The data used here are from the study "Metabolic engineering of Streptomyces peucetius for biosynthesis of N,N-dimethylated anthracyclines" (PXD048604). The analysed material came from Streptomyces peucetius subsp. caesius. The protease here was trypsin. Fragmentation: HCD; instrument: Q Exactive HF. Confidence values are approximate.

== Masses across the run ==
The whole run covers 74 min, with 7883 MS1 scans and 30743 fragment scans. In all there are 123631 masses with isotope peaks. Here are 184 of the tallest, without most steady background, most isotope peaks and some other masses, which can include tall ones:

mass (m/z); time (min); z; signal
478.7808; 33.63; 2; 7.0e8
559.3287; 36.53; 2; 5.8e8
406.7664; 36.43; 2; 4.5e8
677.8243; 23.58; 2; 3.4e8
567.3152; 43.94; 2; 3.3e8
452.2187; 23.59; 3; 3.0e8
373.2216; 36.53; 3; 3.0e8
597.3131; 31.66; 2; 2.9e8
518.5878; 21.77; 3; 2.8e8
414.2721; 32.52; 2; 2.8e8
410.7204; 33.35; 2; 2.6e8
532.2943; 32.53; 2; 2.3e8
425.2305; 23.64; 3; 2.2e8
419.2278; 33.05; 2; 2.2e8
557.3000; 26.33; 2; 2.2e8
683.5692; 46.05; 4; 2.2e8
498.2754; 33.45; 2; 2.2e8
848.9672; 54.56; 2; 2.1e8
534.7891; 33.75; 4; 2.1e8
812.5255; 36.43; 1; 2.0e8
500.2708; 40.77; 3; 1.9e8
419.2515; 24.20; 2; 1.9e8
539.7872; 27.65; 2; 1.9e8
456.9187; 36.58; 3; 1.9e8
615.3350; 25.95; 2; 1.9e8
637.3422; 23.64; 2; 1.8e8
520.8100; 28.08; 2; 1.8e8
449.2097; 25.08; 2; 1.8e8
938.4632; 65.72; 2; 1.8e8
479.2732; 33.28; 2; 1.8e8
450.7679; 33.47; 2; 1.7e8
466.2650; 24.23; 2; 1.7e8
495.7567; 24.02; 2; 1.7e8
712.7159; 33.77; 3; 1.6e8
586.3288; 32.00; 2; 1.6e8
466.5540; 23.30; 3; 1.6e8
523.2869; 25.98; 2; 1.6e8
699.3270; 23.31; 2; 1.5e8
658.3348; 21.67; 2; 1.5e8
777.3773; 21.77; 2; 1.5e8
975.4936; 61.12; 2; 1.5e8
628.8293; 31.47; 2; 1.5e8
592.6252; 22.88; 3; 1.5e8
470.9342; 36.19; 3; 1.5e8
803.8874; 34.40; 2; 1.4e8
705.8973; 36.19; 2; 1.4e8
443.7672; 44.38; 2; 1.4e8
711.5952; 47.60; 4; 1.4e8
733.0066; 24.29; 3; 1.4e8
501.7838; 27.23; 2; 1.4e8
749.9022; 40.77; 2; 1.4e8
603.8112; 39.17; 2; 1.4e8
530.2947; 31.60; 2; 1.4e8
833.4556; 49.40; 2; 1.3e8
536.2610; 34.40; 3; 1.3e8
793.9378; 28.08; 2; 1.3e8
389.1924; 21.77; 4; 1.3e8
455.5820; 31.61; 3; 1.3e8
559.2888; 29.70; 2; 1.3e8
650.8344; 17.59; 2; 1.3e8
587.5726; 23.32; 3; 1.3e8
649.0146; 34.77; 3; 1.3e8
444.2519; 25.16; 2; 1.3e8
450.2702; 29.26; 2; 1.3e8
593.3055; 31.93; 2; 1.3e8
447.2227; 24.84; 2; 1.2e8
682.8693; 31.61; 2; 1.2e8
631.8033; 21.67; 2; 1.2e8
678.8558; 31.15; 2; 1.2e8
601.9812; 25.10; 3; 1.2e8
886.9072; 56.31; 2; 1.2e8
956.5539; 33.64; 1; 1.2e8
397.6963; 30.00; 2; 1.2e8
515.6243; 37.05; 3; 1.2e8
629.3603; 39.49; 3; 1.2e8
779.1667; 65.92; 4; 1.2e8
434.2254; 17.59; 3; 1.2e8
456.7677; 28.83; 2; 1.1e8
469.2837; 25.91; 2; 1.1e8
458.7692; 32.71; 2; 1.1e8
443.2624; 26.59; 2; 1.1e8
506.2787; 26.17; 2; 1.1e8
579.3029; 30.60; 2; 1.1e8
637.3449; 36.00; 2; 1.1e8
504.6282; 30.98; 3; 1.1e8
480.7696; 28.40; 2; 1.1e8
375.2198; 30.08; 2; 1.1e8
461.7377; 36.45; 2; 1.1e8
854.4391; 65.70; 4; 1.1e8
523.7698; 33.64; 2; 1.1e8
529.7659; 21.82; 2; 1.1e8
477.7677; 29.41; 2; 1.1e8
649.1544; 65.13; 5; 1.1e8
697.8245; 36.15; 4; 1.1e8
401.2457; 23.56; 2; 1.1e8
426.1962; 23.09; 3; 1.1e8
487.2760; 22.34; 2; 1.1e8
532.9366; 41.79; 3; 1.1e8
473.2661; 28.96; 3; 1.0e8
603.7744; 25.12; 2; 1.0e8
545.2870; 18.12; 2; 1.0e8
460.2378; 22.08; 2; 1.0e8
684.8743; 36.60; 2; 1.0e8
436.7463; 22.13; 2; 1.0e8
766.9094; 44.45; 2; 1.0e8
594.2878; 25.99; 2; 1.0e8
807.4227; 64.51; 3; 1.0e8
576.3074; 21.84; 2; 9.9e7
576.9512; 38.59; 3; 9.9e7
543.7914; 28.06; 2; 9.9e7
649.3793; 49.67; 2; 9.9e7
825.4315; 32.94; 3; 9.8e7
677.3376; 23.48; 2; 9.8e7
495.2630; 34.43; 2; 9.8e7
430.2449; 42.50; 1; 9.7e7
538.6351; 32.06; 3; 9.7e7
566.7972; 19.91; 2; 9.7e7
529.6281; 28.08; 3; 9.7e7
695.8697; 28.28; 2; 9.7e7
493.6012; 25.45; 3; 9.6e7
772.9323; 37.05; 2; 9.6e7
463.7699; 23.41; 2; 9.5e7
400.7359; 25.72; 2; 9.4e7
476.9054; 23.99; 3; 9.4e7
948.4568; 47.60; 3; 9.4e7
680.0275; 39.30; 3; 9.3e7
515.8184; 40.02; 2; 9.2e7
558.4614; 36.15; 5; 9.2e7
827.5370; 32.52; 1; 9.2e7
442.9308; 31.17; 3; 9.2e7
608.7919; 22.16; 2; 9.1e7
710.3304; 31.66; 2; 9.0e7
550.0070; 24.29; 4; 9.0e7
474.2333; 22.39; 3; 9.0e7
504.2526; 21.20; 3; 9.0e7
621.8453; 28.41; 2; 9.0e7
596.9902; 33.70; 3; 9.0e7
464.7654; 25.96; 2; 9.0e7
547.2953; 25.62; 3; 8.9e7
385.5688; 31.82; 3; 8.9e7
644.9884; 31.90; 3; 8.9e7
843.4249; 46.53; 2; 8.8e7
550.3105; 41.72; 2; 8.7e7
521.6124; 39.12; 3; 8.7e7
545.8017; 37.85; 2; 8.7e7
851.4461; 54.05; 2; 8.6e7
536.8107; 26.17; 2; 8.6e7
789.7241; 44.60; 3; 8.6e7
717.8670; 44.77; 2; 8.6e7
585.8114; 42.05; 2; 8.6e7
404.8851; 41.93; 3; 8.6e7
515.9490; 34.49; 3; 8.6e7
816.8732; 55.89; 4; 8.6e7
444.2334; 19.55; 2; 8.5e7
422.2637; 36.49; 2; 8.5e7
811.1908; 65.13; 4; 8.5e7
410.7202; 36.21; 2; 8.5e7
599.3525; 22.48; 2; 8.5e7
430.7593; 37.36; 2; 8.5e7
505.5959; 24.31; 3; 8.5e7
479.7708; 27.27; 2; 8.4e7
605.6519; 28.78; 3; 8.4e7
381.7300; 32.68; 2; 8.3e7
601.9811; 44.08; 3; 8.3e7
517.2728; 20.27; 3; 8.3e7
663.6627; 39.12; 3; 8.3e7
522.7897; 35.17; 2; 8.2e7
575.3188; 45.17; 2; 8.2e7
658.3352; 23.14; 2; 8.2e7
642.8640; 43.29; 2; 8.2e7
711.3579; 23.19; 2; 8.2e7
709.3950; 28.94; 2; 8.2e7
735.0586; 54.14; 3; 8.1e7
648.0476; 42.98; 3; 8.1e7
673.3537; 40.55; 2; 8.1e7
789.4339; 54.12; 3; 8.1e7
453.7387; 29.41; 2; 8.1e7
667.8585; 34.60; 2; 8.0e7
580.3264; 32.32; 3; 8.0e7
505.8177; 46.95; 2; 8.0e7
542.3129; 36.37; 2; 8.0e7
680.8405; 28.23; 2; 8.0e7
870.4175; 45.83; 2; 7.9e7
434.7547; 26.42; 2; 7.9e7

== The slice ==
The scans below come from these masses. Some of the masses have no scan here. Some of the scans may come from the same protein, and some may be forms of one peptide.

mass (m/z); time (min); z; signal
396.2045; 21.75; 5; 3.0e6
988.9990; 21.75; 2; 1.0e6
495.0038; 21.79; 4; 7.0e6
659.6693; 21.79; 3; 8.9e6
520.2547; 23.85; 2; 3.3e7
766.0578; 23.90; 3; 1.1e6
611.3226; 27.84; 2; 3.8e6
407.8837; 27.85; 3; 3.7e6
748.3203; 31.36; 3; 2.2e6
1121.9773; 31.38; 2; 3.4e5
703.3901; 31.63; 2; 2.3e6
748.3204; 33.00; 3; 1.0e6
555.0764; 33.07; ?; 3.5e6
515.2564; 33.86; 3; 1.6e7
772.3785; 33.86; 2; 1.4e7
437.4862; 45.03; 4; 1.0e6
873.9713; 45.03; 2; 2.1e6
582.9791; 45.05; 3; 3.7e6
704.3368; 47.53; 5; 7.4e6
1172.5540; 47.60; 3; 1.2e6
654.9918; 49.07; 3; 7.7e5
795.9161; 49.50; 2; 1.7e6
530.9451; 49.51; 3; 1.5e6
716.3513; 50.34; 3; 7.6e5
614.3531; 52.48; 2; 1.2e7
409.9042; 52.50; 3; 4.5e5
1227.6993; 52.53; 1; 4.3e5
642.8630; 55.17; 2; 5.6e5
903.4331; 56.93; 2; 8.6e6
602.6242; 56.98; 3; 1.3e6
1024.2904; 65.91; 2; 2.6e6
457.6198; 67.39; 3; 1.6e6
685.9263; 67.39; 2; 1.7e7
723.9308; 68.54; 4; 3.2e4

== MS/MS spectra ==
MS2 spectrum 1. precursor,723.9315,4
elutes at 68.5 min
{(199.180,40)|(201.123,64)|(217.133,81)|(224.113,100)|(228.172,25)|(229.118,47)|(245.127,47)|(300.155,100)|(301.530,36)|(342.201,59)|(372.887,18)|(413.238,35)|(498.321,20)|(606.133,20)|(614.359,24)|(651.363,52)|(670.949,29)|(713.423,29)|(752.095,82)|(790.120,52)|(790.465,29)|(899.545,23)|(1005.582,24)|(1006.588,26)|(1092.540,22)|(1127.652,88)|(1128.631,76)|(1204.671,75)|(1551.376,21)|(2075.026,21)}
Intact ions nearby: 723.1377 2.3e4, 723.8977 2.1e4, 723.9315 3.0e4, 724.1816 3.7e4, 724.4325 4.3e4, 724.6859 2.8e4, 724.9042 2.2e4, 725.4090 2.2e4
Match: LADILIPFLVTRQLIC(cam)GAGKVLQTPR (confidence 0.30); alternatively LADILIPFLVTRQLLC(cam)GAGKVLQTPR (confidence 0.30)
The I/L forms fit the peaks equally well.
Protein: Pup--protein ligase (pafA, A0ABY6I4L8), if the peptide is right
Peak assignments (top candidate): 614.359 -> y5, 713.423 -> y6, 1005.582 -> y18^2, 1127.652 -> y20^2, 752.095 -> y20^3, 300.155 -> b3, 413.238 -> b4, 342.201 -> int. DIL

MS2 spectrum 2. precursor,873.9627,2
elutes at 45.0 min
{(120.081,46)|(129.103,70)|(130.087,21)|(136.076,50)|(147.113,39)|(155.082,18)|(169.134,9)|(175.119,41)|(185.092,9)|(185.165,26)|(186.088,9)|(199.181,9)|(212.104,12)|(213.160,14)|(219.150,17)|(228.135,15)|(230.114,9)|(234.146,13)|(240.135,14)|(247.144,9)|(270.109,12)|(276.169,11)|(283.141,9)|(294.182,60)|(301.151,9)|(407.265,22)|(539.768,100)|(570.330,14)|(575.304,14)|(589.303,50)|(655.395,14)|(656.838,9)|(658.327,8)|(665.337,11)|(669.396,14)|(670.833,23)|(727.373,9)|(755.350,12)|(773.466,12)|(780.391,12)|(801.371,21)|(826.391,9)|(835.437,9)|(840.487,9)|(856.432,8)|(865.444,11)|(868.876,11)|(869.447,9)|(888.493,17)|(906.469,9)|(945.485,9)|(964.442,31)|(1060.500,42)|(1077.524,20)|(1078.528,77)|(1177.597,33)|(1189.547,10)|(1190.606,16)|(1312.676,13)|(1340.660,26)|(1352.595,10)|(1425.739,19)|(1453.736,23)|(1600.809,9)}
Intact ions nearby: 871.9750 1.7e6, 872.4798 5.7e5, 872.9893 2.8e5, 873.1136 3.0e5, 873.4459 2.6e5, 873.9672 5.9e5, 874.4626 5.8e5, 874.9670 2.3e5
Match: RLHEEGIAGDVYLFK (confidence 0.95)
Protein: Pup--protein ligase (pafA, A0ABY6I4L8)
Peak assignments: 147.113 -> y1, 294.182 -> y2, 407.265 -> y3, 570.330 -> y4, 669.396 -> y5, 665.337 -> b5, 835.437 -> b7, 906.469 -> b8, 1078.528 -> b10, 539.768 -> b10^2, 1177.597 -> b11, 589.303 -> b11^2, 1340.660 -> b12, 670.833 -> b12^2, 1453.736 -> b13, 727.373 -> b13^2, 1600.809 -> b14, 129.103 -> y1-H2O, 130.087 -> y1-NH3, 276.169 -> y2-H2O, 945.485 -> b9-H2O, 1425.739 -> a13, 865.444 -> p-NH3^2, 120.081 -> imm. F, 136.076 -> imm. Y

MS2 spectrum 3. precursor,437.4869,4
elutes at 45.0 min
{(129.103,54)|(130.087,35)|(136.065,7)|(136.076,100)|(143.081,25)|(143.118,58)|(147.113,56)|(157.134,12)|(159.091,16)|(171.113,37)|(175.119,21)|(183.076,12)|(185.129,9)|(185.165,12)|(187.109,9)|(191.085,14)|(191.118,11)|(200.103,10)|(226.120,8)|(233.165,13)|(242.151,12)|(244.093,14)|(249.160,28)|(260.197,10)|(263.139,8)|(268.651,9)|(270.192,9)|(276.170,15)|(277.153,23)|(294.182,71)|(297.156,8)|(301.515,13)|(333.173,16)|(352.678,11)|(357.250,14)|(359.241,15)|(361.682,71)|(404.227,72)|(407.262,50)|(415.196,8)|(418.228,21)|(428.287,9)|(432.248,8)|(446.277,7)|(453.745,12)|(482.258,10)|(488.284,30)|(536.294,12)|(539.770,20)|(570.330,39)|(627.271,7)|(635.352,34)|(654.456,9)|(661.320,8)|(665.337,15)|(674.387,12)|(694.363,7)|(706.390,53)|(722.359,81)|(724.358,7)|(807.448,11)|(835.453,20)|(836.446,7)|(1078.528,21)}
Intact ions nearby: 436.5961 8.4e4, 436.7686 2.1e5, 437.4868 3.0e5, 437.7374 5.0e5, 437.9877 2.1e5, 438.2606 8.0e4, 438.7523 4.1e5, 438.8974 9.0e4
Same neutral mass as scan 2, in a different charge state and at about the same time. Recurring here: scan 2's b5, b7, b10, b10^2, y1, y2, y3 and y4.
Match: RLHEEGIAGDVYLFK (confidence 0.99)
Protein: Pup--protein ligase (pafA, A0ABY6I4L8)
Peak assignments: 147.113 -> y1, 294.182 -> y2, 407.262 -> y3, 570.330 -> y4, 270.192 -> b2, 536.294 -> b4, 268.651 -> b4^2, 665.337 -> b5, 333.173 -> b5^2, 722.359 -> b6, 361.682 -> b6^2, 835.453 -> b7, 418.228 -> b7^2, 453.745 -> b8^2, 482.258 -> b9^2, 1078.528 -> b10, 539.770 -> b10^2, 129.103 -> y1-H2O, 130.087 -> y1-NH3, 276.170 -> y2-H2O, 277.153 -> y2-NH3, 352.678 -> b6-H2O^2, 694.363 -> a6, 807.448 -> a7, 143.118 -> int. GI-CO, 157.134 -> int. IA-CO, 171.113 -> int. GI, 185.129 -> int. IA, 242.151 -> int. GIA, 244.093 -> int. AGD, 263.139 -> int. VY, 136.076 -> imm. Y

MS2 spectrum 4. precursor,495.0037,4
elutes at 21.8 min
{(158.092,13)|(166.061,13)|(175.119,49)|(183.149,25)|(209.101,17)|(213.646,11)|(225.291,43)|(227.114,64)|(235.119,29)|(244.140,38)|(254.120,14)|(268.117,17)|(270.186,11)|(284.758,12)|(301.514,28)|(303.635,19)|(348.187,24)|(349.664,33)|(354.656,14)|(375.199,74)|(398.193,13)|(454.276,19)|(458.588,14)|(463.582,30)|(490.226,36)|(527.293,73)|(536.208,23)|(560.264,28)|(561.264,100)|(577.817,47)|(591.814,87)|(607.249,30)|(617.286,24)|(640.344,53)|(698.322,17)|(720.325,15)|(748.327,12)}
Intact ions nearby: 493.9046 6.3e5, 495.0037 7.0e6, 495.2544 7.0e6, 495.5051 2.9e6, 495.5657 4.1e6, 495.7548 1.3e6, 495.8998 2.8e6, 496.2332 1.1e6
Match: SRPIINTRDEPHADAER (confidence 0.99)
Protein: Pup--protein ligase (pafA, A0ABY6I4L8)
Peak assignments: 175.119 -> y1, 375.199 -> y3, 490.226 -> y4, 561.264 -> y5, 698.322 -> y6, 349.664 -> y6^2, 398.193 -> y7^2, 244.140 -> b2, 454.276 -> b4, 527.293 -> b9^2, 591.814 -> b10^2, 640.344 -> b11^2, 158.092 -> y1-NH3, 227.114 -> b2-NH3, 209.101 -> int. HA, 235.119 -> int. PH

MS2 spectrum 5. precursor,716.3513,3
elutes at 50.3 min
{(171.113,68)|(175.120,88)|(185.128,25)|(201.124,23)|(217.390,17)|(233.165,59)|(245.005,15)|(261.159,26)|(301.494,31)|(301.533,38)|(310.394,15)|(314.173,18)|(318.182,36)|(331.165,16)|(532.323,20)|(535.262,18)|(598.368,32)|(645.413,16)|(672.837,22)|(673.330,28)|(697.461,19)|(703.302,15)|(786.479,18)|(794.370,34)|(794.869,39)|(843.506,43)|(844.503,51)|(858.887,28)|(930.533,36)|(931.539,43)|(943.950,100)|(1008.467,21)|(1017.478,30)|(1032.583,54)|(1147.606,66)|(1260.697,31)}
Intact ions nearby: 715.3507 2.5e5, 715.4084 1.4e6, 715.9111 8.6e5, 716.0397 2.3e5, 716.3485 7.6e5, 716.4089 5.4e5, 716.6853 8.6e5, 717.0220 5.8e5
Match: IFGLENEYGVTC(cam)TFRGQR (confidence 0.90)
Protein: Pup--protein ligase (pafA, A0ABY6I4L8)
Peak assignments: 175.120 -> y1, 672.837 -> y11^2, 794.370 -> y13^2, 858.887 -> y14^2, 943.950 -> y16^2, 1017.478 -> y17^2, 261.159 -> b2, 318.182 -> b3, 1008.467 -> y8-NH3, 233.165 -> a2, 794.869 -> y13^2 isotope

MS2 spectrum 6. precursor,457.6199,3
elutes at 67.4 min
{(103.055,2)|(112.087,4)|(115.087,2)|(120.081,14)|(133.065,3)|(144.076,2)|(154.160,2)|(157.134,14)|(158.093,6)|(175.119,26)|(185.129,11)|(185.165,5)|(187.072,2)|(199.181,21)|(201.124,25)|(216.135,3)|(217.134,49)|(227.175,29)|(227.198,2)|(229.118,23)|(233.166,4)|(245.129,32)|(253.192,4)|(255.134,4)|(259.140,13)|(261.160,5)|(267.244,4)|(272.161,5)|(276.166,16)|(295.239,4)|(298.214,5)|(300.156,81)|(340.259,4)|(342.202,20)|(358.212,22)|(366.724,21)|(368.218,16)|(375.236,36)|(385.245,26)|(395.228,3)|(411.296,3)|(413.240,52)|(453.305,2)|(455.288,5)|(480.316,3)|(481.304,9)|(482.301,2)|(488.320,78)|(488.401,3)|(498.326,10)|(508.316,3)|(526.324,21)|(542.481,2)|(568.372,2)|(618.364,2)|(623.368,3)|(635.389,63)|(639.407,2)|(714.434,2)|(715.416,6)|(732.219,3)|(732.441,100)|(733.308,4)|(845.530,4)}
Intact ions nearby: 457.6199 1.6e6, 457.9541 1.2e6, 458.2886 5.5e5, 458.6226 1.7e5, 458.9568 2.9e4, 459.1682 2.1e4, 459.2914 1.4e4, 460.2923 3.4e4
Match: LADILIPFLVTR (confidence 0.99)
Protein: Pup--protein ligase (pafA, A0ABY6I4L8)
Peak assignments: 175.119 -> y1, 276.166 -> y2, 375.236 -> y3, 488.320 -> y4, 635.389 -> y5, 732.441 -> y6, 366.724 -> y6^2, 845.530 -> y7, 185.129 -> b2, 300.156 -> b3, 413.240 -> b4, 526.324 -> b5, 639.407 -> b6, 158.093 -> y1-NH3, 259.140 -> y2-NH3, 358.212 -> y3-NH3, 618.364 -> y5-NH3, 714.434 -> y6-H2O, 715.416 -> y6-NH3, 395.228 -> b4-H2O, 508.316 -> b5-H2O, 157.134 -> a2, 272.161 -> a3, 385.245 -> a4, 498.326 -> a5, 187.072 -> int. AD, 199.181 -> int. IL-CO, 201.124 -> int. VT, 217.134 -> int. PF-CO, 227.175 -> int. IL, 229.118 -> int. DI, 233.166 -> int. FL-CO, 245.129 -> int. PF, 261.160 -> int. FL, 340.259 -> int. ILI, 342.202 -> int. DIL, 455.288 -> int. DILI, 112.087 -> imm. R-NH3, 120.081 -> imm. F

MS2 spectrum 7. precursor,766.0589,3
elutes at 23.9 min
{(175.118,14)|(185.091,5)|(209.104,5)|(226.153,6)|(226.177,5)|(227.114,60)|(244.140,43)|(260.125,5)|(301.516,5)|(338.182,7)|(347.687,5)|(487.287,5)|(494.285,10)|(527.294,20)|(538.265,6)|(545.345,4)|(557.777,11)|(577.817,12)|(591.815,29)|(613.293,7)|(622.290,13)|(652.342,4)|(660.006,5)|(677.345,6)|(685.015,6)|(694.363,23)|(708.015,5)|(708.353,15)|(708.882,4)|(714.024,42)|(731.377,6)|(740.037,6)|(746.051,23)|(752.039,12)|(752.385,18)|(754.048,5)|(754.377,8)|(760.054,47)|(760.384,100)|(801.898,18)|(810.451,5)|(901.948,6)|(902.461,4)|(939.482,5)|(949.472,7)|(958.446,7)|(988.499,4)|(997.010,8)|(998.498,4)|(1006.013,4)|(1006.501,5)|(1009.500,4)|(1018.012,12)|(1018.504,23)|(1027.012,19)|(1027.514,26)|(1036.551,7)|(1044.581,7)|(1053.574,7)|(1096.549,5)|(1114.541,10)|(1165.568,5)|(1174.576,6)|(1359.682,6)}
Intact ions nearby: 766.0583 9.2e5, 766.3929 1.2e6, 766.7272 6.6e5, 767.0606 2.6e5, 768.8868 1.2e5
Relative to scan 4, the neutral mass is about 319.17 Da heavier. The peaks in common include that scan's b2, b9^2, b10^2 and y1. Shifted by that mass, divided by the ion's charge: scan 4's y3 to 694.363 (y5 here), y7^2 to 557.777 (y9^2 here).
Match: SRPIINTRDEPHADAERYR (confidence 0.90)
Protein: Pup--protein ligase (pafA, A0ABY6I4L8)
Peak assignments: 175.118 -> y1, 338.182 -> y2, 494.285 -> y3, 694.363 -> y5, 347.687 -> y5^2, 1114.541 -> y9, 557.777 -> y9^2, 622.290 -> y10^2, 1027.012 -> y17^2, 685.015 -> y17^3, 244.140 -> b2, 1053.574 -> b9, 527.294 -> b9^2, 591.815 -> b10^2, 708.882 -> b12^2, 801.898 -> b14^2, 901.948 -> b16^2, 677.345 -> y5-NH3, 1096.549 -> y9-H2O, 613.293 -> y10-H2O^2, 1018.012 -> y17-H2O^2, 1018.504 -> y17-NH3^2, 227.114 -> b2-NH3, 1036.551 -> b9-NH3, 760.054 -> p-H2O^3, 760.384 -> p-NH3^3, 209.104 -> int. HA, 1027.514 -> y17^2 isotope

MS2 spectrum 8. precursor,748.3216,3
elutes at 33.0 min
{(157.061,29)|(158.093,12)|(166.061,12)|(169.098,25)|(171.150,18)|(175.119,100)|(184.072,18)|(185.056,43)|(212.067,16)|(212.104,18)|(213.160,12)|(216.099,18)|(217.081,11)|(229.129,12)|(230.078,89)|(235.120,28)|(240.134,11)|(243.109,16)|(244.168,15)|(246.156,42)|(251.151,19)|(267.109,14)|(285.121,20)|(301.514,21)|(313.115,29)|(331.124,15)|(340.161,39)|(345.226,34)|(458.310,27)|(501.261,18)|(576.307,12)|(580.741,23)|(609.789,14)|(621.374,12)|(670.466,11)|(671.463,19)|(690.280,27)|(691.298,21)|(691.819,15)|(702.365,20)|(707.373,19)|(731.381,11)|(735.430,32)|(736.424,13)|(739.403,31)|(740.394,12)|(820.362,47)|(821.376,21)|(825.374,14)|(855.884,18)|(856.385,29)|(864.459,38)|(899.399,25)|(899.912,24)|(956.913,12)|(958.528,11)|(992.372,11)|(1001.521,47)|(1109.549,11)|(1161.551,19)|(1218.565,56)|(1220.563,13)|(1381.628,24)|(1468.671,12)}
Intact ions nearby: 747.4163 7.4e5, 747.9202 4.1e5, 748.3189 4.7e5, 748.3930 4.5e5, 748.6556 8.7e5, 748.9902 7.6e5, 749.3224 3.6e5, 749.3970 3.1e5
Match: NN(deam)TDSAGNSYGC(cam)HENYLVAR (confidence 0.60); alternatively N(deam)NTDSAGNSYGC(cam)HENYLVAR (confidence 0.40)
Too few site-determining ions to place the modification firmly.
Protein: Pup--protein ligase (pafA, A0ABY6I4L8)
Peak assignments (top candidate): 175.119 -> y1, 246.156 -> y2, 345.226 -> y3, 458.310 -> y4, 621.374 -> y5, 864.459 -> y7, 1001.521 -> y8, 501.261 -> y8^2, 1161.551 -> y9, 1218.565 -> y10, 609.789 -> y10^2, 1381.628 -> y11, 1468.671 -> y12, 820.362 -> y14^2, 855.884 -> y15^2, 899.399 -> y16^2, 956.913 -> y17^2, 230.078 -> b2, 331.124 -> b3, 158.093 -> y1-NH3, 229.129 -> y2-NH3, 212.067 -> b2-H2O, 313.115 -> b3-H2O, 213.160 -> int. LV, 216.099 -> int. SAG, 217.081 -> int. N(deam)T, 243.109 -> int. AGN, 267.109 -> int. HE, 856.385 -> y15^2 isotope

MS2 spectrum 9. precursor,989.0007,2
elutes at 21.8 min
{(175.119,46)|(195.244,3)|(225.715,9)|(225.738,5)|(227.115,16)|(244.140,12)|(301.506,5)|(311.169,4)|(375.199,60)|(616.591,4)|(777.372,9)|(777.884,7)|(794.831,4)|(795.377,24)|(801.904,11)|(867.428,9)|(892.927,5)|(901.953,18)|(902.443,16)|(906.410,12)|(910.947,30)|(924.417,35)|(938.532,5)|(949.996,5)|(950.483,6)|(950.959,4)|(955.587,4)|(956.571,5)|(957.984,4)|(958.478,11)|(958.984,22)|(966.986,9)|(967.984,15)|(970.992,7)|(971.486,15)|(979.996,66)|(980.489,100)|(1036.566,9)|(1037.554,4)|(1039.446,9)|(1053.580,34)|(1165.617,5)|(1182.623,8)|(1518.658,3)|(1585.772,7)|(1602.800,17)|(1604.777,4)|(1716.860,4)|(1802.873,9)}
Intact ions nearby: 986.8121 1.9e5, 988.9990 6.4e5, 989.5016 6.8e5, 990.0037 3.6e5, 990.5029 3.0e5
Same neutral mass as scan 4, in a different charge state and at about the same time. The peaks in common include that scan's b2, y1 and y3.
Match: SRPIINTRDEPHADAER (confidence 0.90)
Protein: Pup--protein ligase (pafA, A0ABY6I4L8)
Peak assignments: 175.119 -> y1, 375.199 -> y3, 795.377 -> y7, 924.417 -> y8, 1039.446 -> y9, 867.428 -> y15^2, 244.140 -> b2, 1053.580 -> b9, 1182.623 -> b10, 1602.800 -> b14, 801.904 -> b14^2, 1802.873 -> b16, 777.372 -> y7-H2O, 906.410 -> y8-H2O, 227.115 -> b2-NH3, 1585.772 -> b14-NH3, 979.996 -> p-H2O^2, 980.489 -> p-NH3^2

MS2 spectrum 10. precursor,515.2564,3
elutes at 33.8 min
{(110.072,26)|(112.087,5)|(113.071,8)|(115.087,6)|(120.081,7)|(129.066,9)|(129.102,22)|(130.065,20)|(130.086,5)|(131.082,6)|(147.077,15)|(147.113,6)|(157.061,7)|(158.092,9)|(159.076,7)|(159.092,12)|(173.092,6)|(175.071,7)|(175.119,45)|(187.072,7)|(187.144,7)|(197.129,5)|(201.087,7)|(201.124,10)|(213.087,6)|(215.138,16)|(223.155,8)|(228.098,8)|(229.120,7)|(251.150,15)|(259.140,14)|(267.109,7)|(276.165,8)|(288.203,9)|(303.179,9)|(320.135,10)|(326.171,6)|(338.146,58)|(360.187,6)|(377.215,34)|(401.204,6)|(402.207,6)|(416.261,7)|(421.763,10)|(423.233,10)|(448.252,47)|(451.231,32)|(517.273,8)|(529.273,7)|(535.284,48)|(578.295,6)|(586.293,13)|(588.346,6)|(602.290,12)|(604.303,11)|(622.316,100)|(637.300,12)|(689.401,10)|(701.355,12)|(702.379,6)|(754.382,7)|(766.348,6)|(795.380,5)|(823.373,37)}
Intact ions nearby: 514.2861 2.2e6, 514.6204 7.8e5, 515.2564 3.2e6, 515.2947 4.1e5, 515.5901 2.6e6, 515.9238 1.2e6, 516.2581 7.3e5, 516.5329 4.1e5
Match: AEHIWEGVSSATTR (confidence 0.99)
Protein: Pup--protein ligase (pafA, A0ABY6I4L8)
Peak assignments: 175.119 -> y1, 276.165 -> y2, 377.215 -> y3, 448.252 -> y4, 535.284 -> y5, 622.316 -> y6, 201.087 -> b2, 338.146 -> b3, 451.231 -> b4, 766.348 -> b6, 823.373 -> b7, 158.092 -> y1-NH3, 259.140 -> y2-NH3, 360.187 -> y3-NH3, 517.273 -> y5-H2O, 604.303 -> y6-H2O, 320.135 -> b3-H2O, 173.092 -> a2, 423.233 -> a4, 795.380 -> a7, 131.082 -> int. SA-CO, 147.077 -> int. SS-CO, 157.061 -> int. SS-H2O, 159.076 -> int. SA, 175.071 -> int. SS, 187.072 -> int. EG, 223.155 -> int. HI-CO, 251.150 -> int. HI, 267.109 -> int. EH, 110.072 -> imm. H, 112.087 -> imm. R-NH3, 159.092 -> imm. W

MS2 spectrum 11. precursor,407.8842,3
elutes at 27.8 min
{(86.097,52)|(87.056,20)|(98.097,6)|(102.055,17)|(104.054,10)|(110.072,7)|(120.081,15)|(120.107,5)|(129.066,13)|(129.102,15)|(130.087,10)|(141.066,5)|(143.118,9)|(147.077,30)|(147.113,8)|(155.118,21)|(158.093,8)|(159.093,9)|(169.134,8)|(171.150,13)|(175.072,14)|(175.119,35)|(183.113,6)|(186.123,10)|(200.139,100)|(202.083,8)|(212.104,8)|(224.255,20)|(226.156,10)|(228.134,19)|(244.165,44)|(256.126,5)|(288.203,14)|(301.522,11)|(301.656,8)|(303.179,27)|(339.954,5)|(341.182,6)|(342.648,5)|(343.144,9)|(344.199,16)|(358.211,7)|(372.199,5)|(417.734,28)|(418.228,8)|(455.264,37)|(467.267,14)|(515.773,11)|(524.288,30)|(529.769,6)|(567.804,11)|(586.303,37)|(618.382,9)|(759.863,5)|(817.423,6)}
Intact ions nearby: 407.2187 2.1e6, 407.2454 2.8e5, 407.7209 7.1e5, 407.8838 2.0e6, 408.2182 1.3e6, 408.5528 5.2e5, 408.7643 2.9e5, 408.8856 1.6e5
Match: SSNVFLRN(deam)GAR (confidence 0.98)
Protein: Pup--protein ligase (pafA, A0ABY6I4L8)
Peak assignments: 175.119 -> y1, 303.179 -> y3, 344.199 -> y6^2, 417.734 -> y7^2, 467.267 -> y8^2, 524.288 -> y9^2, 567.804 -> y10^2, 175.072 -> b2, 158.093 -> y1-NH3, 515.773 -> y9-NH3^2, 147.077 -> a2, 86.097 -> imm. L/I, 87.056 -> imm. N, 120.081 -> imm. F

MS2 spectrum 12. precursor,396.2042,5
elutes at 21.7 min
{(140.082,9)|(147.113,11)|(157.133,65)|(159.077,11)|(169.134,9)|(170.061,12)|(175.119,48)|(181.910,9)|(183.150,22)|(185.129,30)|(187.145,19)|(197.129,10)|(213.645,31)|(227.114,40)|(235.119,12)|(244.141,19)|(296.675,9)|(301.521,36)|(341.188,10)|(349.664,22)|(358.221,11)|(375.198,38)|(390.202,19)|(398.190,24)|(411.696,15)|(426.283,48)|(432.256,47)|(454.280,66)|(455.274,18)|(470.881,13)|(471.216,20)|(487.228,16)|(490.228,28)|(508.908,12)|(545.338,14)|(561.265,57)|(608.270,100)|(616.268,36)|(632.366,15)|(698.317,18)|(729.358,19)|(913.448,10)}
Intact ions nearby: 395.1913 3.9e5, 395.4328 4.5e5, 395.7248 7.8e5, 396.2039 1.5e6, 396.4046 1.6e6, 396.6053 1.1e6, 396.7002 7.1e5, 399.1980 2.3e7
The same neutral mass as scan 4, in a different charge state and at about the same time. Recurring here: scan 4's b4, y1, y3, y4, y5, y6, y6^2 and y7^2.
Match: SRPIINTRDEPHADAER (confidence 0.99)
Protein: Pup--protein ligase (pafA, A0ABY6I4L8)
Peak assignments: 175.119 -> y1, 375.198 -> y3, 490.228 -> y4, 561.265 -> y5, 698.317 -> y6, 349.664 -> y6^2, 398.190 -> y7^2, 470.881 -> y12^3, 244.141 -> b2, 341.188 -> b3, 454.280 -> b4, 227.114 -> b2-NH3, 426.283 -> a4, 487.228 -> int. NTRD, 471.216 -> y12^3 isotope

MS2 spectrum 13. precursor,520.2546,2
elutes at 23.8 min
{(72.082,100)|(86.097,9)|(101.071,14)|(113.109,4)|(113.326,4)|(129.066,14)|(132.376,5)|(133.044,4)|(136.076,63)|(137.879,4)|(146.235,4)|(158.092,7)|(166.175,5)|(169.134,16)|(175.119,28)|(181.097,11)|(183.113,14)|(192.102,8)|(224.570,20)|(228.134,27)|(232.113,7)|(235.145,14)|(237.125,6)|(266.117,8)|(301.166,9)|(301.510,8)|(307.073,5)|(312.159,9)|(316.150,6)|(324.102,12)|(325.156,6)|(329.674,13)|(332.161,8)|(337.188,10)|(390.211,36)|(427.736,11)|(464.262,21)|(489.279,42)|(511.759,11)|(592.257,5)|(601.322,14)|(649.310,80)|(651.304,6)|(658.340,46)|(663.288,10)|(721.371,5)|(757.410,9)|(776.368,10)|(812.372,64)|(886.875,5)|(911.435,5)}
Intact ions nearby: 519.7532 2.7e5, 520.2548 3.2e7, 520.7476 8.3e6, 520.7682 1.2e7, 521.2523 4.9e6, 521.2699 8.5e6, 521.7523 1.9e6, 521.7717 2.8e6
Match: GAVYC(cam)VSQR (confidence 0.99)
Protein: Pup--protein ligase (pafA, A0ABY6I4L8)
Peak assignments: 175.119 -> y1, 390.211 -> y3, 489.279 -> y4, 649.310 -> y5, 325.156 -> y5^2, 812.372 -> y6, 911.435 -> y7, 129.066 -> b2, 228.134 -> b3, 158.092 -> y1-NH3, 316.150 -> y5-H2O^2, 101.071 -> a2, 324.102 -> int. YC(cam), 72.082 -> imm. V, 133.044 -> imm. C(cam), 136.076 -> imm. Y

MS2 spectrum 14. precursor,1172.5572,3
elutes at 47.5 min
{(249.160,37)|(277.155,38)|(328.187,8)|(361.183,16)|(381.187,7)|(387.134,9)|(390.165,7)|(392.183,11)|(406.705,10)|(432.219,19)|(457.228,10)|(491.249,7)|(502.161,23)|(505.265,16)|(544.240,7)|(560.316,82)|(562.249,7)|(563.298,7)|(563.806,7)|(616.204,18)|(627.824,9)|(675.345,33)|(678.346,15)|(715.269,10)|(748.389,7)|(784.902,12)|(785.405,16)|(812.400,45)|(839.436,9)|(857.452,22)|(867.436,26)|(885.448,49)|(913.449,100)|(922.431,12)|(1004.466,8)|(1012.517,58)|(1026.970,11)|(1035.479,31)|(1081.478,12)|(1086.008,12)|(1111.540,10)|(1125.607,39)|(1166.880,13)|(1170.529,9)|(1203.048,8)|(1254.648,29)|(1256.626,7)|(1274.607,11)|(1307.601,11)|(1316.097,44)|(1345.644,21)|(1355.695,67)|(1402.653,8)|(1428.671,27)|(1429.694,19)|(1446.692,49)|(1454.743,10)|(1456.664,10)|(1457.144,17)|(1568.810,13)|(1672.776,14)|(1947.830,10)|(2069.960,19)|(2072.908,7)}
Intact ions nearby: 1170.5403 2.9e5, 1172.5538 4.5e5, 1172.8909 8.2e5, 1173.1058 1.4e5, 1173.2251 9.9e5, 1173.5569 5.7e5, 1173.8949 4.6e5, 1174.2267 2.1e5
Match: LYLDVGSHPEYATPEC(cam)DNVTELVTHDKAGER (confidence 0.99)
Protein: Pup--protein ligase (pafA, A0ABY6I4L8)
Peak assignments: 361.183 -> y3, 432.219 -> y4, 560.316 -> y5, 675.345 -> y6, 812.400 -> y7, 406.705 -> y7^2, 913.449 -> y8, 457.228 -> y8^2, 1012.517 -> y9, 1125.607 -> y10, 563.298 -> y10^2, 1254.648 -> y11, 627.824 -> y11^2, 1355.695 -> y12, 678.346 -> y12^2, 1454.743 -> y13, 1568.810 -> y14, 784.902 -> y14^2, 922.431 -> y16^2, 2069.960 -> y18, 1035.479 -> y18^2, 1086.008 -> y19^2, 1203.048 -> y21^2, 1316.097 -> y23^2, 1456.664 -> y26^2, 277.155 -> b2, 505.265 -> b4, 748.389 -> b7, 885.448 -> b8, 1111.540 -> b10, 1274.607 -> b11, 1345.644 -> b12, 1446.692 -> b13, 1672.776 -> b15, 1947.830 -> b17, 1026.970 -> y18-NH3^2, 1307.601 -> y23-NH3^2, 867.436 -> b8-H2O, 1428.671 -> b13-H2O, 249.160 -> a2, 857.452 -> a8, 1166.880 -> p-NH3^3, 328.187 -> int. LDV, 381.187 -> int. HDK, 387.134 -> int. PEC(cam), 390.165 -> int. PEY, 392.183 -> int. YLD, 491.249 -> int. YLDV, 502.161 -> int. PEC(cam)D, 562.249 -> int. PEYAT, 616.204 -> int. PEC(cam)DN, 715.269 -> int. PEC(cam)DNV, 785.405 -> y14^2 isotope

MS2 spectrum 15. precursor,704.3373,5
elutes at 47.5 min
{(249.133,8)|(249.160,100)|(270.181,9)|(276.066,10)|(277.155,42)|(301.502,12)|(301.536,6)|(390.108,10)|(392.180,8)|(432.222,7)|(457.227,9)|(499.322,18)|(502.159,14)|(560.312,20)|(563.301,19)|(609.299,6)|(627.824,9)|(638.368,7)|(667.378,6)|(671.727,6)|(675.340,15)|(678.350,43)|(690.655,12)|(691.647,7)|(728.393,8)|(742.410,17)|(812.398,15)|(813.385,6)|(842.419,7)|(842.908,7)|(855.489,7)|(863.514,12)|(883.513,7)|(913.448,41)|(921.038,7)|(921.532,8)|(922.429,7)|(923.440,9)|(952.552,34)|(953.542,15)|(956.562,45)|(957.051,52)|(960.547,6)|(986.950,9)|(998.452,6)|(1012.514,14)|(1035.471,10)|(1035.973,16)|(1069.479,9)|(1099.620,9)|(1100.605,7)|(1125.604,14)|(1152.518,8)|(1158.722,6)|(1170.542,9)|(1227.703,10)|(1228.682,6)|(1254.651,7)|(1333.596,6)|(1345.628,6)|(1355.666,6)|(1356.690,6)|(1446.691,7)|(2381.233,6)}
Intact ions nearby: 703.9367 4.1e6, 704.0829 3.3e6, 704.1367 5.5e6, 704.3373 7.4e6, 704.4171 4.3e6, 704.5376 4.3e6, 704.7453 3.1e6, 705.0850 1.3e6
Match: LYLDVGSHPEYATPEC(cam)DNVTELVTHDKAGER picked at isotope +2 (confidence 0.99)
Protein: Pup--protein ligase (pafA, A0ABY6I4L8)
Peak assignments: 432.222 -> y4, 560.312 -> y5, 675.340 -> y6, 812.398 -> y7, 913.448 -> y8, 457.227 -> y8^2, 1012.514 -> y9, 1125.604 -> y10, 563.301 -> y10^2, 1254.651 -> y11, 627.824 -> y11^2, 1355.666 -> y12, 678.350 -> y12^2, 842.419 -> y15^2, 922.429 -> y16^2, 986.950 -> y17^2, 1035.471 -> y18^2, 690.655 -> y18^3, 923.440 -> y24^3, 277.155 -> b2, 1345.628 -> b12, 1446.691 -> b13, 249.160 -> a2, 276.066 -> int. C(cam)D, 390.108 -> int. C(cam)DN, 392.180 -> int. YLD, 502.159 -> int. PEC(cam)D, 1035.973 -> y18^2 isotope

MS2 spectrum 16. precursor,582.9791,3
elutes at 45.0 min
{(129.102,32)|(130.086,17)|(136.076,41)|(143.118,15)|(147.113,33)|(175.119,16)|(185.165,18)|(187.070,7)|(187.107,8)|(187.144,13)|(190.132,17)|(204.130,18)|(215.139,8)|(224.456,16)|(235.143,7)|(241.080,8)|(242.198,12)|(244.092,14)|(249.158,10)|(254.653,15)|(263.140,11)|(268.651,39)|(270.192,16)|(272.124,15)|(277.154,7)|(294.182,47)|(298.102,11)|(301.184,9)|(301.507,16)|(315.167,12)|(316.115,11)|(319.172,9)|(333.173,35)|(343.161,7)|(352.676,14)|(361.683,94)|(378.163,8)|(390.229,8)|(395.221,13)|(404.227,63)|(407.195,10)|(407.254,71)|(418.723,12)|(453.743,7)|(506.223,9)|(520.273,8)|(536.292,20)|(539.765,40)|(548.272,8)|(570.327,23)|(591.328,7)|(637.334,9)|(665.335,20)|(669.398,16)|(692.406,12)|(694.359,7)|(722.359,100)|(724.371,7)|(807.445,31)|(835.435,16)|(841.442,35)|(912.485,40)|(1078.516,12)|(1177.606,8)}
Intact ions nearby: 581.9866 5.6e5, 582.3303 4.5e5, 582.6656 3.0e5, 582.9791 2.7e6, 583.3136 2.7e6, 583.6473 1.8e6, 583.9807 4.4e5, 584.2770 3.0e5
The same neutral mass as scan 3, at another charge and at about the same time. Recurring here: that scan's b6^2, b7, b8^2, b10, b10^2, y1, y2 and y4.
Match: RLHEEGIAGDVYLFK (confidence 0.99)
Protein: Pup--protein ligase (pafA, A0ABY6I4L8)
Peak assignments: 147.113 -> y1, 294.182 -> y2, 570.327 -> y4, 669.398 -> y5, 841.442 -> y7, 912.485 -> y8, 270.192 -> b2, 407.254 -> b3, 204.130 -> b3^2, 536.292 -> b4, 268.651 -> b4^2, 665.335 -> b5, 333.173 -> b5^2, 722.359 -> b6, 361.683 -> b6^2, 835.435 -> b7, 453.743 -> b8^2, 1078.516 -> b10, 539.765 -> b10^2, 1177.606 -> b11, 129.102 -> y1-H2O, 130.086 -> y1-NH3, 277.154 -> y2-NH3, 390.229 -> b3-NH3, 352.676 -> b6-H2O^2, 242.198 -> a2, 694.359 -> a6, 807.445 -> a7, 187.070 -> int. EG, 235.143 -> int. VY-CO, 244.092 -> int. AGD, 263.140 -> int. VY, 272.124 -> int. GDV, 298.102 -> int. EEG-H2O, 316.115 -> int. EEG, 343.161 -> int. AGDV, 378.163 -> int. DVY, 136.076 -> imm. Y

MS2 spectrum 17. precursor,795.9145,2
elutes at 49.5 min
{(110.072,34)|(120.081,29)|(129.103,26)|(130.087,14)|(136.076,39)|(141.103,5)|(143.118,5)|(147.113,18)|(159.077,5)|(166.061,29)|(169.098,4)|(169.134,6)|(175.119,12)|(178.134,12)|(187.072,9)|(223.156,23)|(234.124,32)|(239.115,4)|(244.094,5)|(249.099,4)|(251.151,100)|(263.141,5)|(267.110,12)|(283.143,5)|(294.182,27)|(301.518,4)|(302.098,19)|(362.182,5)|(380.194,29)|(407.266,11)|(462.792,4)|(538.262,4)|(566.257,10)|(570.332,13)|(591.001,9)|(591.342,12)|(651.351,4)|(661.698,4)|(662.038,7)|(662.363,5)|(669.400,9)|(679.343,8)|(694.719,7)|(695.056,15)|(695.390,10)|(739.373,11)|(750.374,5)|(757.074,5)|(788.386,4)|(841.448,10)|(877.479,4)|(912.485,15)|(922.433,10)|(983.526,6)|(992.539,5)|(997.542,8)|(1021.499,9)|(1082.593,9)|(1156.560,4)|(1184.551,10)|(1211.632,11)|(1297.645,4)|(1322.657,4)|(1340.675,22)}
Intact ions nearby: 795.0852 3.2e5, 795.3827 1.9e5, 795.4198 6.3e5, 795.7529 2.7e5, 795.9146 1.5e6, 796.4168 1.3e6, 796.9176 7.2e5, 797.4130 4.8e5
Against scan 2, this peptide measures about 156.10 Da lighter. The peaks in common include that scan's y1, y2, y3, y4 and y5. Shifted by that mass: that scan's b7 to 679.343 (b6 here), b8 to 750.374 (b7 here), b10 to 922.433 (b9 here), b11 to 1021.499 (b10 here), b12 to 1184.551 (b11 here).
Match: LHEEGIAGDVYLFK (confidence 0.99)
Protein: Pup--protein ligase (pafA, A0ABY6I4L8)
Peak assignments: 147.113 -> y1, 294.182 -> y2, 407.266 -> y3, 570.332 -> y4, 669.400 -> y5, 841.448 -> y7, 912.485 -> y8, 1082.593 -> y10, 1211.632 -> y11, 1340.675 -> y12, 739.373 -> y13^2, 251.151 -> b2, 380.194 -> b3, 566.257 -> b5, 679.343 -> b6, 750.374 -> b7, 922.433 -> b9, 1021.499 -> b10, 1184.551 -> b11, 1297.645 -> b12, 129.103 -> y1-H2O, 130.087 -> y1-NH3, 1322.657 -> y12-H2O, 362.182 -> b3-H2O, 223.156 -> a2, 538.262 -> a5, 651.351 -> a6, 1156.560 -> a11, 159.077 -> int. EG-CO, 187.072 -> int. EG, 239.115 -> int. HE-CO, 244.094 -> int. AGD, 249.099 -> int. HE-H2O, 263.141 -> int. VY, 267.110 -> int. HE, 110.072 -> imm. H, 120.081 -> imm. F, 136.076 -> imm. Y

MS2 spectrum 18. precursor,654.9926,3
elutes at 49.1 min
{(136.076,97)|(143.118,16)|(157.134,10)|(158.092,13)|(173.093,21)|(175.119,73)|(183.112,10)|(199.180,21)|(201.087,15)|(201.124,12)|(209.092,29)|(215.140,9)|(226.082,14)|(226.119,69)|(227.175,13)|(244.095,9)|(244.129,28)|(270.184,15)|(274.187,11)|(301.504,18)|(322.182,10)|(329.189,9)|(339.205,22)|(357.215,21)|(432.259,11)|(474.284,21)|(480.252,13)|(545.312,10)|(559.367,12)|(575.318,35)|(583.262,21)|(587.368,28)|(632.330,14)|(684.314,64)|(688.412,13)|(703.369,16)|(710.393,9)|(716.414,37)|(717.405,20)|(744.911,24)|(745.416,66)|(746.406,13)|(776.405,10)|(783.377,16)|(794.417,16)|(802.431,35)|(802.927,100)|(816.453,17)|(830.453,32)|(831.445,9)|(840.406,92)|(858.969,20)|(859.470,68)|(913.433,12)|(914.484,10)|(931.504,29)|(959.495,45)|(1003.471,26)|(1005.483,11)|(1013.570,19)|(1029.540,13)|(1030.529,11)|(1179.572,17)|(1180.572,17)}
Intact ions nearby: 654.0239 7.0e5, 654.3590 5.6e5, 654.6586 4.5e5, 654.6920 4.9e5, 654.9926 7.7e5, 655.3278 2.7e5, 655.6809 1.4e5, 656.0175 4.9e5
Match: RIFGLENEYGVTC(cam)TFR picked at isotope +1 (confidence 0.99)
Protein: Pup--protein ligase (pafA, A0ABY6I4L8)
Peak assignments: 175.119 -> y1, 583.262 -> y4, 684.314 -> y5, 783.377 -> y6, 840.406 -> y7, 1003.471 -> y8, 474.284 -> b4, 587.368 -> b5, 716.414 -> b6, 830.453 -> b7, 959.495 -> b8, 480.252 -> b8^2, 1179.572 -> b10, 158.092 -> y1-NH3, 688.412 -> a6, 931.504 -> a8, 136.076 -> imm. Y, 1180.572 -> b10 isotope

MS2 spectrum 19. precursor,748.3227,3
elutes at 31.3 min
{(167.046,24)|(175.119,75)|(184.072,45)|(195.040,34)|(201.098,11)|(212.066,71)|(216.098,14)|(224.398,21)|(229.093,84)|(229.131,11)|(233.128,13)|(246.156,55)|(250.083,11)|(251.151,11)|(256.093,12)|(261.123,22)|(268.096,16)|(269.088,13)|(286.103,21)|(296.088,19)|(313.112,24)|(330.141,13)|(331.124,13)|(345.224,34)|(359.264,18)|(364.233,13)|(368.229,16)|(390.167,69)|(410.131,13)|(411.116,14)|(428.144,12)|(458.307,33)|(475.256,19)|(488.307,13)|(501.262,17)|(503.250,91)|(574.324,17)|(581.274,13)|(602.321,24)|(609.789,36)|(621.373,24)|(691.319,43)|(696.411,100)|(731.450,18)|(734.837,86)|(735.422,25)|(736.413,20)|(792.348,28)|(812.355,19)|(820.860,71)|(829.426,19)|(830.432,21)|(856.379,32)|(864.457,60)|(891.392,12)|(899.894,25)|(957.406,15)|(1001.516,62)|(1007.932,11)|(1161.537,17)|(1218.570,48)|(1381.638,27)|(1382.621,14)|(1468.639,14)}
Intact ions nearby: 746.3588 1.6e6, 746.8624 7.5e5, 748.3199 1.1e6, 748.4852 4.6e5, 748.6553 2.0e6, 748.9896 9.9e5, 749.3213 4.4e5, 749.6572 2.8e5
Match: NNTDSAGN(deam)SYGC(cam)HENYLVAR (confidence 0.99)
Protein: Pup--protein ligase (pafA, A0ABY6I4L8)
Peak assignments: 175.119 -> y1, 246.156 -> y2, 345.224 -> y3, 458.307 -> y4, 621.373 -> y5, 735.422 -> y6, 864.457 -> y7, 1001.516 -> y8, 501.262 -> y8^2, 1161.537 -> y9, 581.274 -> y9^2, 1218.570 -> y10, 609.789 -> y10^2, 1381.638 -> y11, 691.319 -> y11^2, 734.837 -> y12^2, 792.348 -> y13^2, 820.860 -> y14^2, 856.379 -> y15^2, 899.894 -> y16^2, 957.406 -> y17^2, 1007.932 -> y18^2, 229.093 -> b2, 330.141 -> b3, 229.131 -> y2-NH3, 212.066 -> b2-NH3, 313.112 -> b3-NH3, 428.144 -> b4-NH3, 201.098 -> a2, 216.098 -> int. NT, 331.124 -> int. NTD

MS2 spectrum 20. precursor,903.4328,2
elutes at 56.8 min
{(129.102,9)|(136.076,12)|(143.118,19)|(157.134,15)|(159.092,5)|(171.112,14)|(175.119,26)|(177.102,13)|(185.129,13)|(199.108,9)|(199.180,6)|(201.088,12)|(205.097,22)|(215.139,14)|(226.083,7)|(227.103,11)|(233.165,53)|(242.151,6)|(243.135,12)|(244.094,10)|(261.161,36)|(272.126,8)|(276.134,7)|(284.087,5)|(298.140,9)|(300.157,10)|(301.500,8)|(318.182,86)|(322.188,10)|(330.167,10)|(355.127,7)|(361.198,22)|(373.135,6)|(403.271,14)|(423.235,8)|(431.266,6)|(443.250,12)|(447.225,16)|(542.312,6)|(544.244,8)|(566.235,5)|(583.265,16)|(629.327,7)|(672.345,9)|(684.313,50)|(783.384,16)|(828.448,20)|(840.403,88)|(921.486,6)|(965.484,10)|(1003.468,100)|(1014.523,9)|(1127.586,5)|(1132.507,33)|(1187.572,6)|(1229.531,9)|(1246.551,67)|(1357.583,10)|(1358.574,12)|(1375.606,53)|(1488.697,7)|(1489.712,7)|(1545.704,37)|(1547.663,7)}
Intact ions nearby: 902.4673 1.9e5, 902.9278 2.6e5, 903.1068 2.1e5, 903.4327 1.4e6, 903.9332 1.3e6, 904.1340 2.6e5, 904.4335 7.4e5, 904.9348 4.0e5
Against scan 5, this peptide measures about 341.18 Da lighter. Recurring here: that scan's b2, b3 and y1.
Match: IFGLENEYGVTC(cam)TFR (confidence 0.99)
Protein: Pup--protein ligase (pafA, A0ABY6I4L8)
Peak assignments: 175.119 -> y1, 322.188 -> y2, 423.235 -> y3, 583.265 -> y4, 684.313 -> y5, 783.384 -> y6, 840.403 -> y7, 1003.468 -> y8, 1132.507 -> y9, 1246.551 -> y10, 1375.606 -> y11, 1488.697 -> y12, 1545.704 -> y13, 261.161 -> b2, 318.182 -> b3, 431.266 -> b4, 566.235 -> y4-NH3, 1229.531 -> y10-NH3, 1357.583 -> y11-H2O, 1358.574 -> y11-NH3, 233.165 -> a2, 403.271 -> a4, 143.118 -> int. GL-CO, 171.112 -> int. GL, 177.102 -> int. FG-CO, 205.097 -> int. FG, 215.139 -> int. LE-CO, 226.083 -> int. EN-H2O, 243.135 -> int. LE, 244.094 -> int. EN, 300.157 -> int. GLE, 355.127 -> int. ENE-H2O, 373.135 -> int. ENE, 447.225 -> int. FGLE, 136.076 -> imm. Y, 1489.712 -> y12 isotope

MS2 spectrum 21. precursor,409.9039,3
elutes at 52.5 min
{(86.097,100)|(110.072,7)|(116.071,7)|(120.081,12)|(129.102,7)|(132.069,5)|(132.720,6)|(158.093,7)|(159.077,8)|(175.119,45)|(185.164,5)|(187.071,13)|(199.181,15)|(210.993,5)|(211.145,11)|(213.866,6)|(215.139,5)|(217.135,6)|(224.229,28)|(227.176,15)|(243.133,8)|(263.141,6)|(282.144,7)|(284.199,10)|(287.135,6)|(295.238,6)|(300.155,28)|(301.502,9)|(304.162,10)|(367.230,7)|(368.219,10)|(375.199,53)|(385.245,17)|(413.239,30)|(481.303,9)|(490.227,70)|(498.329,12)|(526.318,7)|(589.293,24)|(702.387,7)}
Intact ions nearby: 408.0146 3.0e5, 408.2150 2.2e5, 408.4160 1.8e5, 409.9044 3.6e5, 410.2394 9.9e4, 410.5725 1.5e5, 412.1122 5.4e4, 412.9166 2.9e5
Match: ILEGLLVDAER (confidence 0.99)
Protein: Pup--protein ligase (pafA, A0ABY6I4L8)
Peak assignments: 175.119 -> y1, 304.162 -> y2, 375.199 -> y3, 490.227 -> y4, 589.293 -> y5, 227.176 -> b2, 413.239 -> b4, 158.093 -> y1-NH3, 287.135 -> y2-NH3, 199.181 -> a2, 385.245 -> a4, 159.077 -> int. EG-CO, 187.071 -> int. EG, 215.139 -> int. LE-CO, 243.133 -> int. LE, 282.144 -> int. LEG-H2O, 284.199 -> int. GLL, 300.155 -> int. LEG, 86.097 -> imm. L/I

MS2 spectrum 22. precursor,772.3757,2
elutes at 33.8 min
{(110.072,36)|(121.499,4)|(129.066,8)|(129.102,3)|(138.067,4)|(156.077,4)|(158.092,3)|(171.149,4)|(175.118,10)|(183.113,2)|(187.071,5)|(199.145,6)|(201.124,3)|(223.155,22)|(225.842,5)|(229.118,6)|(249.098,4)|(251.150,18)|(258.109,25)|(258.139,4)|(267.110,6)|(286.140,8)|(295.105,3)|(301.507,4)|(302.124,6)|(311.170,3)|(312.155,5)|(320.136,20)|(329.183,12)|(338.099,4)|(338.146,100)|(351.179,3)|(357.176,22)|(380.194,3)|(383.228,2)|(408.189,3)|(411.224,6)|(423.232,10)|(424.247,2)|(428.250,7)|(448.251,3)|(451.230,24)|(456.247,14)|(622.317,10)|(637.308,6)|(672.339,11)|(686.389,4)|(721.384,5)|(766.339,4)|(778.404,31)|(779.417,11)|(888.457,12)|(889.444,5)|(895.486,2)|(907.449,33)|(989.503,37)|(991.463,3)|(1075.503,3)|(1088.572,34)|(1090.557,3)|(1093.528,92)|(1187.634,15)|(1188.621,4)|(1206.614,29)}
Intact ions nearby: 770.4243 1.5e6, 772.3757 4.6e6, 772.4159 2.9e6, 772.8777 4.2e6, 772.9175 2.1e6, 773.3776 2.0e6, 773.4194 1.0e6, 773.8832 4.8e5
Same neutral mass as scan 10, at another charge and at about the same time. The peaks in common include that scan's b3, b4, y1, y4 and y6.
Match: AEHIWEGVSSATTR (confidence 0.90)
Protein: Pup--protein ligase (pafA, A0ABY6I4L8)
Peak assignments: 175.118 -> y1, 448.251 -> y4, 622.317 -> y6, 721.384 -> y7, 778.404 -> y8, 907.449 -> y9, 1093.528 -> y10, 1206.614 -> y11, 672.339 -> y12^2, 338.146 -> b3, 451.230 -> b4, 637.308 -> b5, 158.092 -> y1-NH3, 889.444 -> y9-H2O, 320.136 -> b3-H2O, 991.463 -> b9-H2O, 423.232 -> a4, 187.071 -> int. EG, 223.155 -> int. HI-CO, 249.098 -> int. EH-H2O, 251.150 -> int. HI, 267.110 -> int. EH, 286.140 -> int. EGV, 380.194 -> int. EHI, 110.072 -> imm. H

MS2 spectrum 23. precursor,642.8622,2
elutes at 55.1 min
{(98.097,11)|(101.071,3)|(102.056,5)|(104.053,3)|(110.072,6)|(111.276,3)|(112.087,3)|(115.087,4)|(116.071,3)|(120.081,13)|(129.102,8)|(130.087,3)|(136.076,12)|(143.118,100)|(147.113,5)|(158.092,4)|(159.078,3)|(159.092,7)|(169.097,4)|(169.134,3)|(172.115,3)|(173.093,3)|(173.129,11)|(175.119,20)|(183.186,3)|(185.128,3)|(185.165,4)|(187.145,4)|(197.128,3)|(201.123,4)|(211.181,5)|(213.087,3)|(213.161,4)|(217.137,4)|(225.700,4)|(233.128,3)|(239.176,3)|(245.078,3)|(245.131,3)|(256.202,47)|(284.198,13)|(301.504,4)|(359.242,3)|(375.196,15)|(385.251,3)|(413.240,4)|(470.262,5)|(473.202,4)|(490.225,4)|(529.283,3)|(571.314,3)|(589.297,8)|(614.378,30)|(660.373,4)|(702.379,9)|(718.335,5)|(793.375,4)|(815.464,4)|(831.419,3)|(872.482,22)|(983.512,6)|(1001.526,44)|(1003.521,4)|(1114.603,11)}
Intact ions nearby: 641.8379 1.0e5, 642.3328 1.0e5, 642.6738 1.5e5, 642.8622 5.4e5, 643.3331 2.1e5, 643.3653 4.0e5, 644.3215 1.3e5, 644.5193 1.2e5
Relative to scan 21, this peptide measures about 57.02 Da heavier. The peaks in common include that scan's y1, y3, y4 and y5. Shifted by that mass: that scan's b2 to 284.198, b4 to 470.262.
Match: (cam)-ILEGLLVDAER (confidence 0.85)
Protein: Pup--protein ligase (pafA, A0ABY6I4L8)
Peak assignments: 175.119 -> y1, 375.196 -> y3, 490.225 -> y4, 589.297 -> y5, 702.379 -> y6, 815.464 -> y7, 872.482 -> y8, 1001.526 -> y9, 1114.603 -> y10, 284.198 -> b2, 413.240 -> b3, 470.262 -> b4, 158.092 -> y1-NH3, 473.202 -> y4-NH3, 983.512 -> y9-H2O, 143.118 -> a1, 256.202 -> a2, 185.165 -> int. LV-CO, 213.161 -> int. LV, 102.056 -> imm. E, 112.087 -> imm. R-NH3

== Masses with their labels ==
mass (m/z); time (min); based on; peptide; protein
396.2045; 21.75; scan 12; SRPIINTRDEPHADAER; pafA
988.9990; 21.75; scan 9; SRPIINTRDEPHADAER; pafA
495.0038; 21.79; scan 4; SRPIINTRDEPHADAER; pafA
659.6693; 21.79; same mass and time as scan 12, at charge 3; SRPIINTRDEPHADAER; pafA
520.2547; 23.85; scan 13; GAVYC(cam)VSQR; pafA
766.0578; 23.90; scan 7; SRPIINTRDEPHADAERYR; pafA
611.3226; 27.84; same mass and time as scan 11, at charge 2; SSNVFLRN(deam)GAR; pafA
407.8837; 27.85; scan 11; SSNVFLRN(deam)GAR; pafA
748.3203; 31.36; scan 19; NNTDSAGN(deam)SYGC(cam)HENYLVAR; pafA
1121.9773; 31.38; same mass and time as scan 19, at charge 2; NNTDSAGN(deam)SYGC(cam)HENYLVAR; pafA
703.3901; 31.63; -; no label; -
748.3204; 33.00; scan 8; NN(deam)TDSAGNSYGC(cam)HENYLVAR (site uncertain); pafA
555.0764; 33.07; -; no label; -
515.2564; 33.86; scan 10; AEHIWEGVSSATTR; pafA
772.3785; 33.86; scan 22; AEHIWEGVSSATTR; pafA
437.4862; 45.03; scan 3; RLHEEGIAGDVYLFK; pafA
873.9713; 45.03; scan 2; RLHEEGIAGDVYLFK; pafA
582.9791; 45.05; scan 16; RLHEEGIAGDVYLFK; pafA
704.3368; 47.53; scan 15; LYLDVGSHPEYATPEC(cam)DNVTELVTHDKAGER picked at isotope +2; pafA
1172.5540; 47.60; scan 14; LYLDVGSHPEYATPEC(cam)DNVTELVTHDKAGER; pafA
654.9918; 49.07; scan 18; RIFGLENEYGVTC(cam)TFR picked at isotope +1; pafA
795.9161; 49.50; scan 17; LHEEGIAGDVYLFK; pafA
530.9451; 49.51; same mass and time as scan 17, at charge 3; LHEEGIAGDVYLFK; pafA
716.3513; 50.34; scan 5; IFGLENEYGVTC(cam)TFRGQR; pafA
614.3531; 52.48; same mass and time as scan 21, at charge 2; ILEGLLVDAER; pafA
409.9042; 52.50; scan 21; ILEGLLVDAER; pafA
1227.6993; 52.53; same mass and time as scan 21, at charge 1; ILEGLLVDAER; pafA
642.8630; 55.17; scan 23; (cam)-ILEGLLVDAER; pafA
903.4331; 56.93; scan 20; IFGLENEYGVTC(cam)TFR; pafA
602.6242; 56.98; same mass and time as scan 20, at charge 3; IFGLENEYGVTC(cam)TFR; pafA
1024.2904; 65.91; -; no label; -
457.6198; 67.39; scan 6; LADILIPFLVTR; pafA
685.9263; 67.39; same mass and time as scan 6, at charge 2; LADILIPFLVTR; pafA
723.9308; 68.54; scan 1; LADILIPFLVTRQLIC(cam)GAGKVLQTPR (only a guess); pafA, if the peptide is right

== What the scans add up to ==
- Scans 2, 3, 4, 5, 6, 7, 8, 9, 10, 11, 12, 13, 14, 15, 16, 17, 18, 19, 20, 21, 22 and 23: 14 peptides of Pup--protein ligase (pafA, A0ABY6I4L8). These scans cover residues 4-22, 43-130, 137-148 and 163-204 of its 453 residues. Scan 1 may belong here too.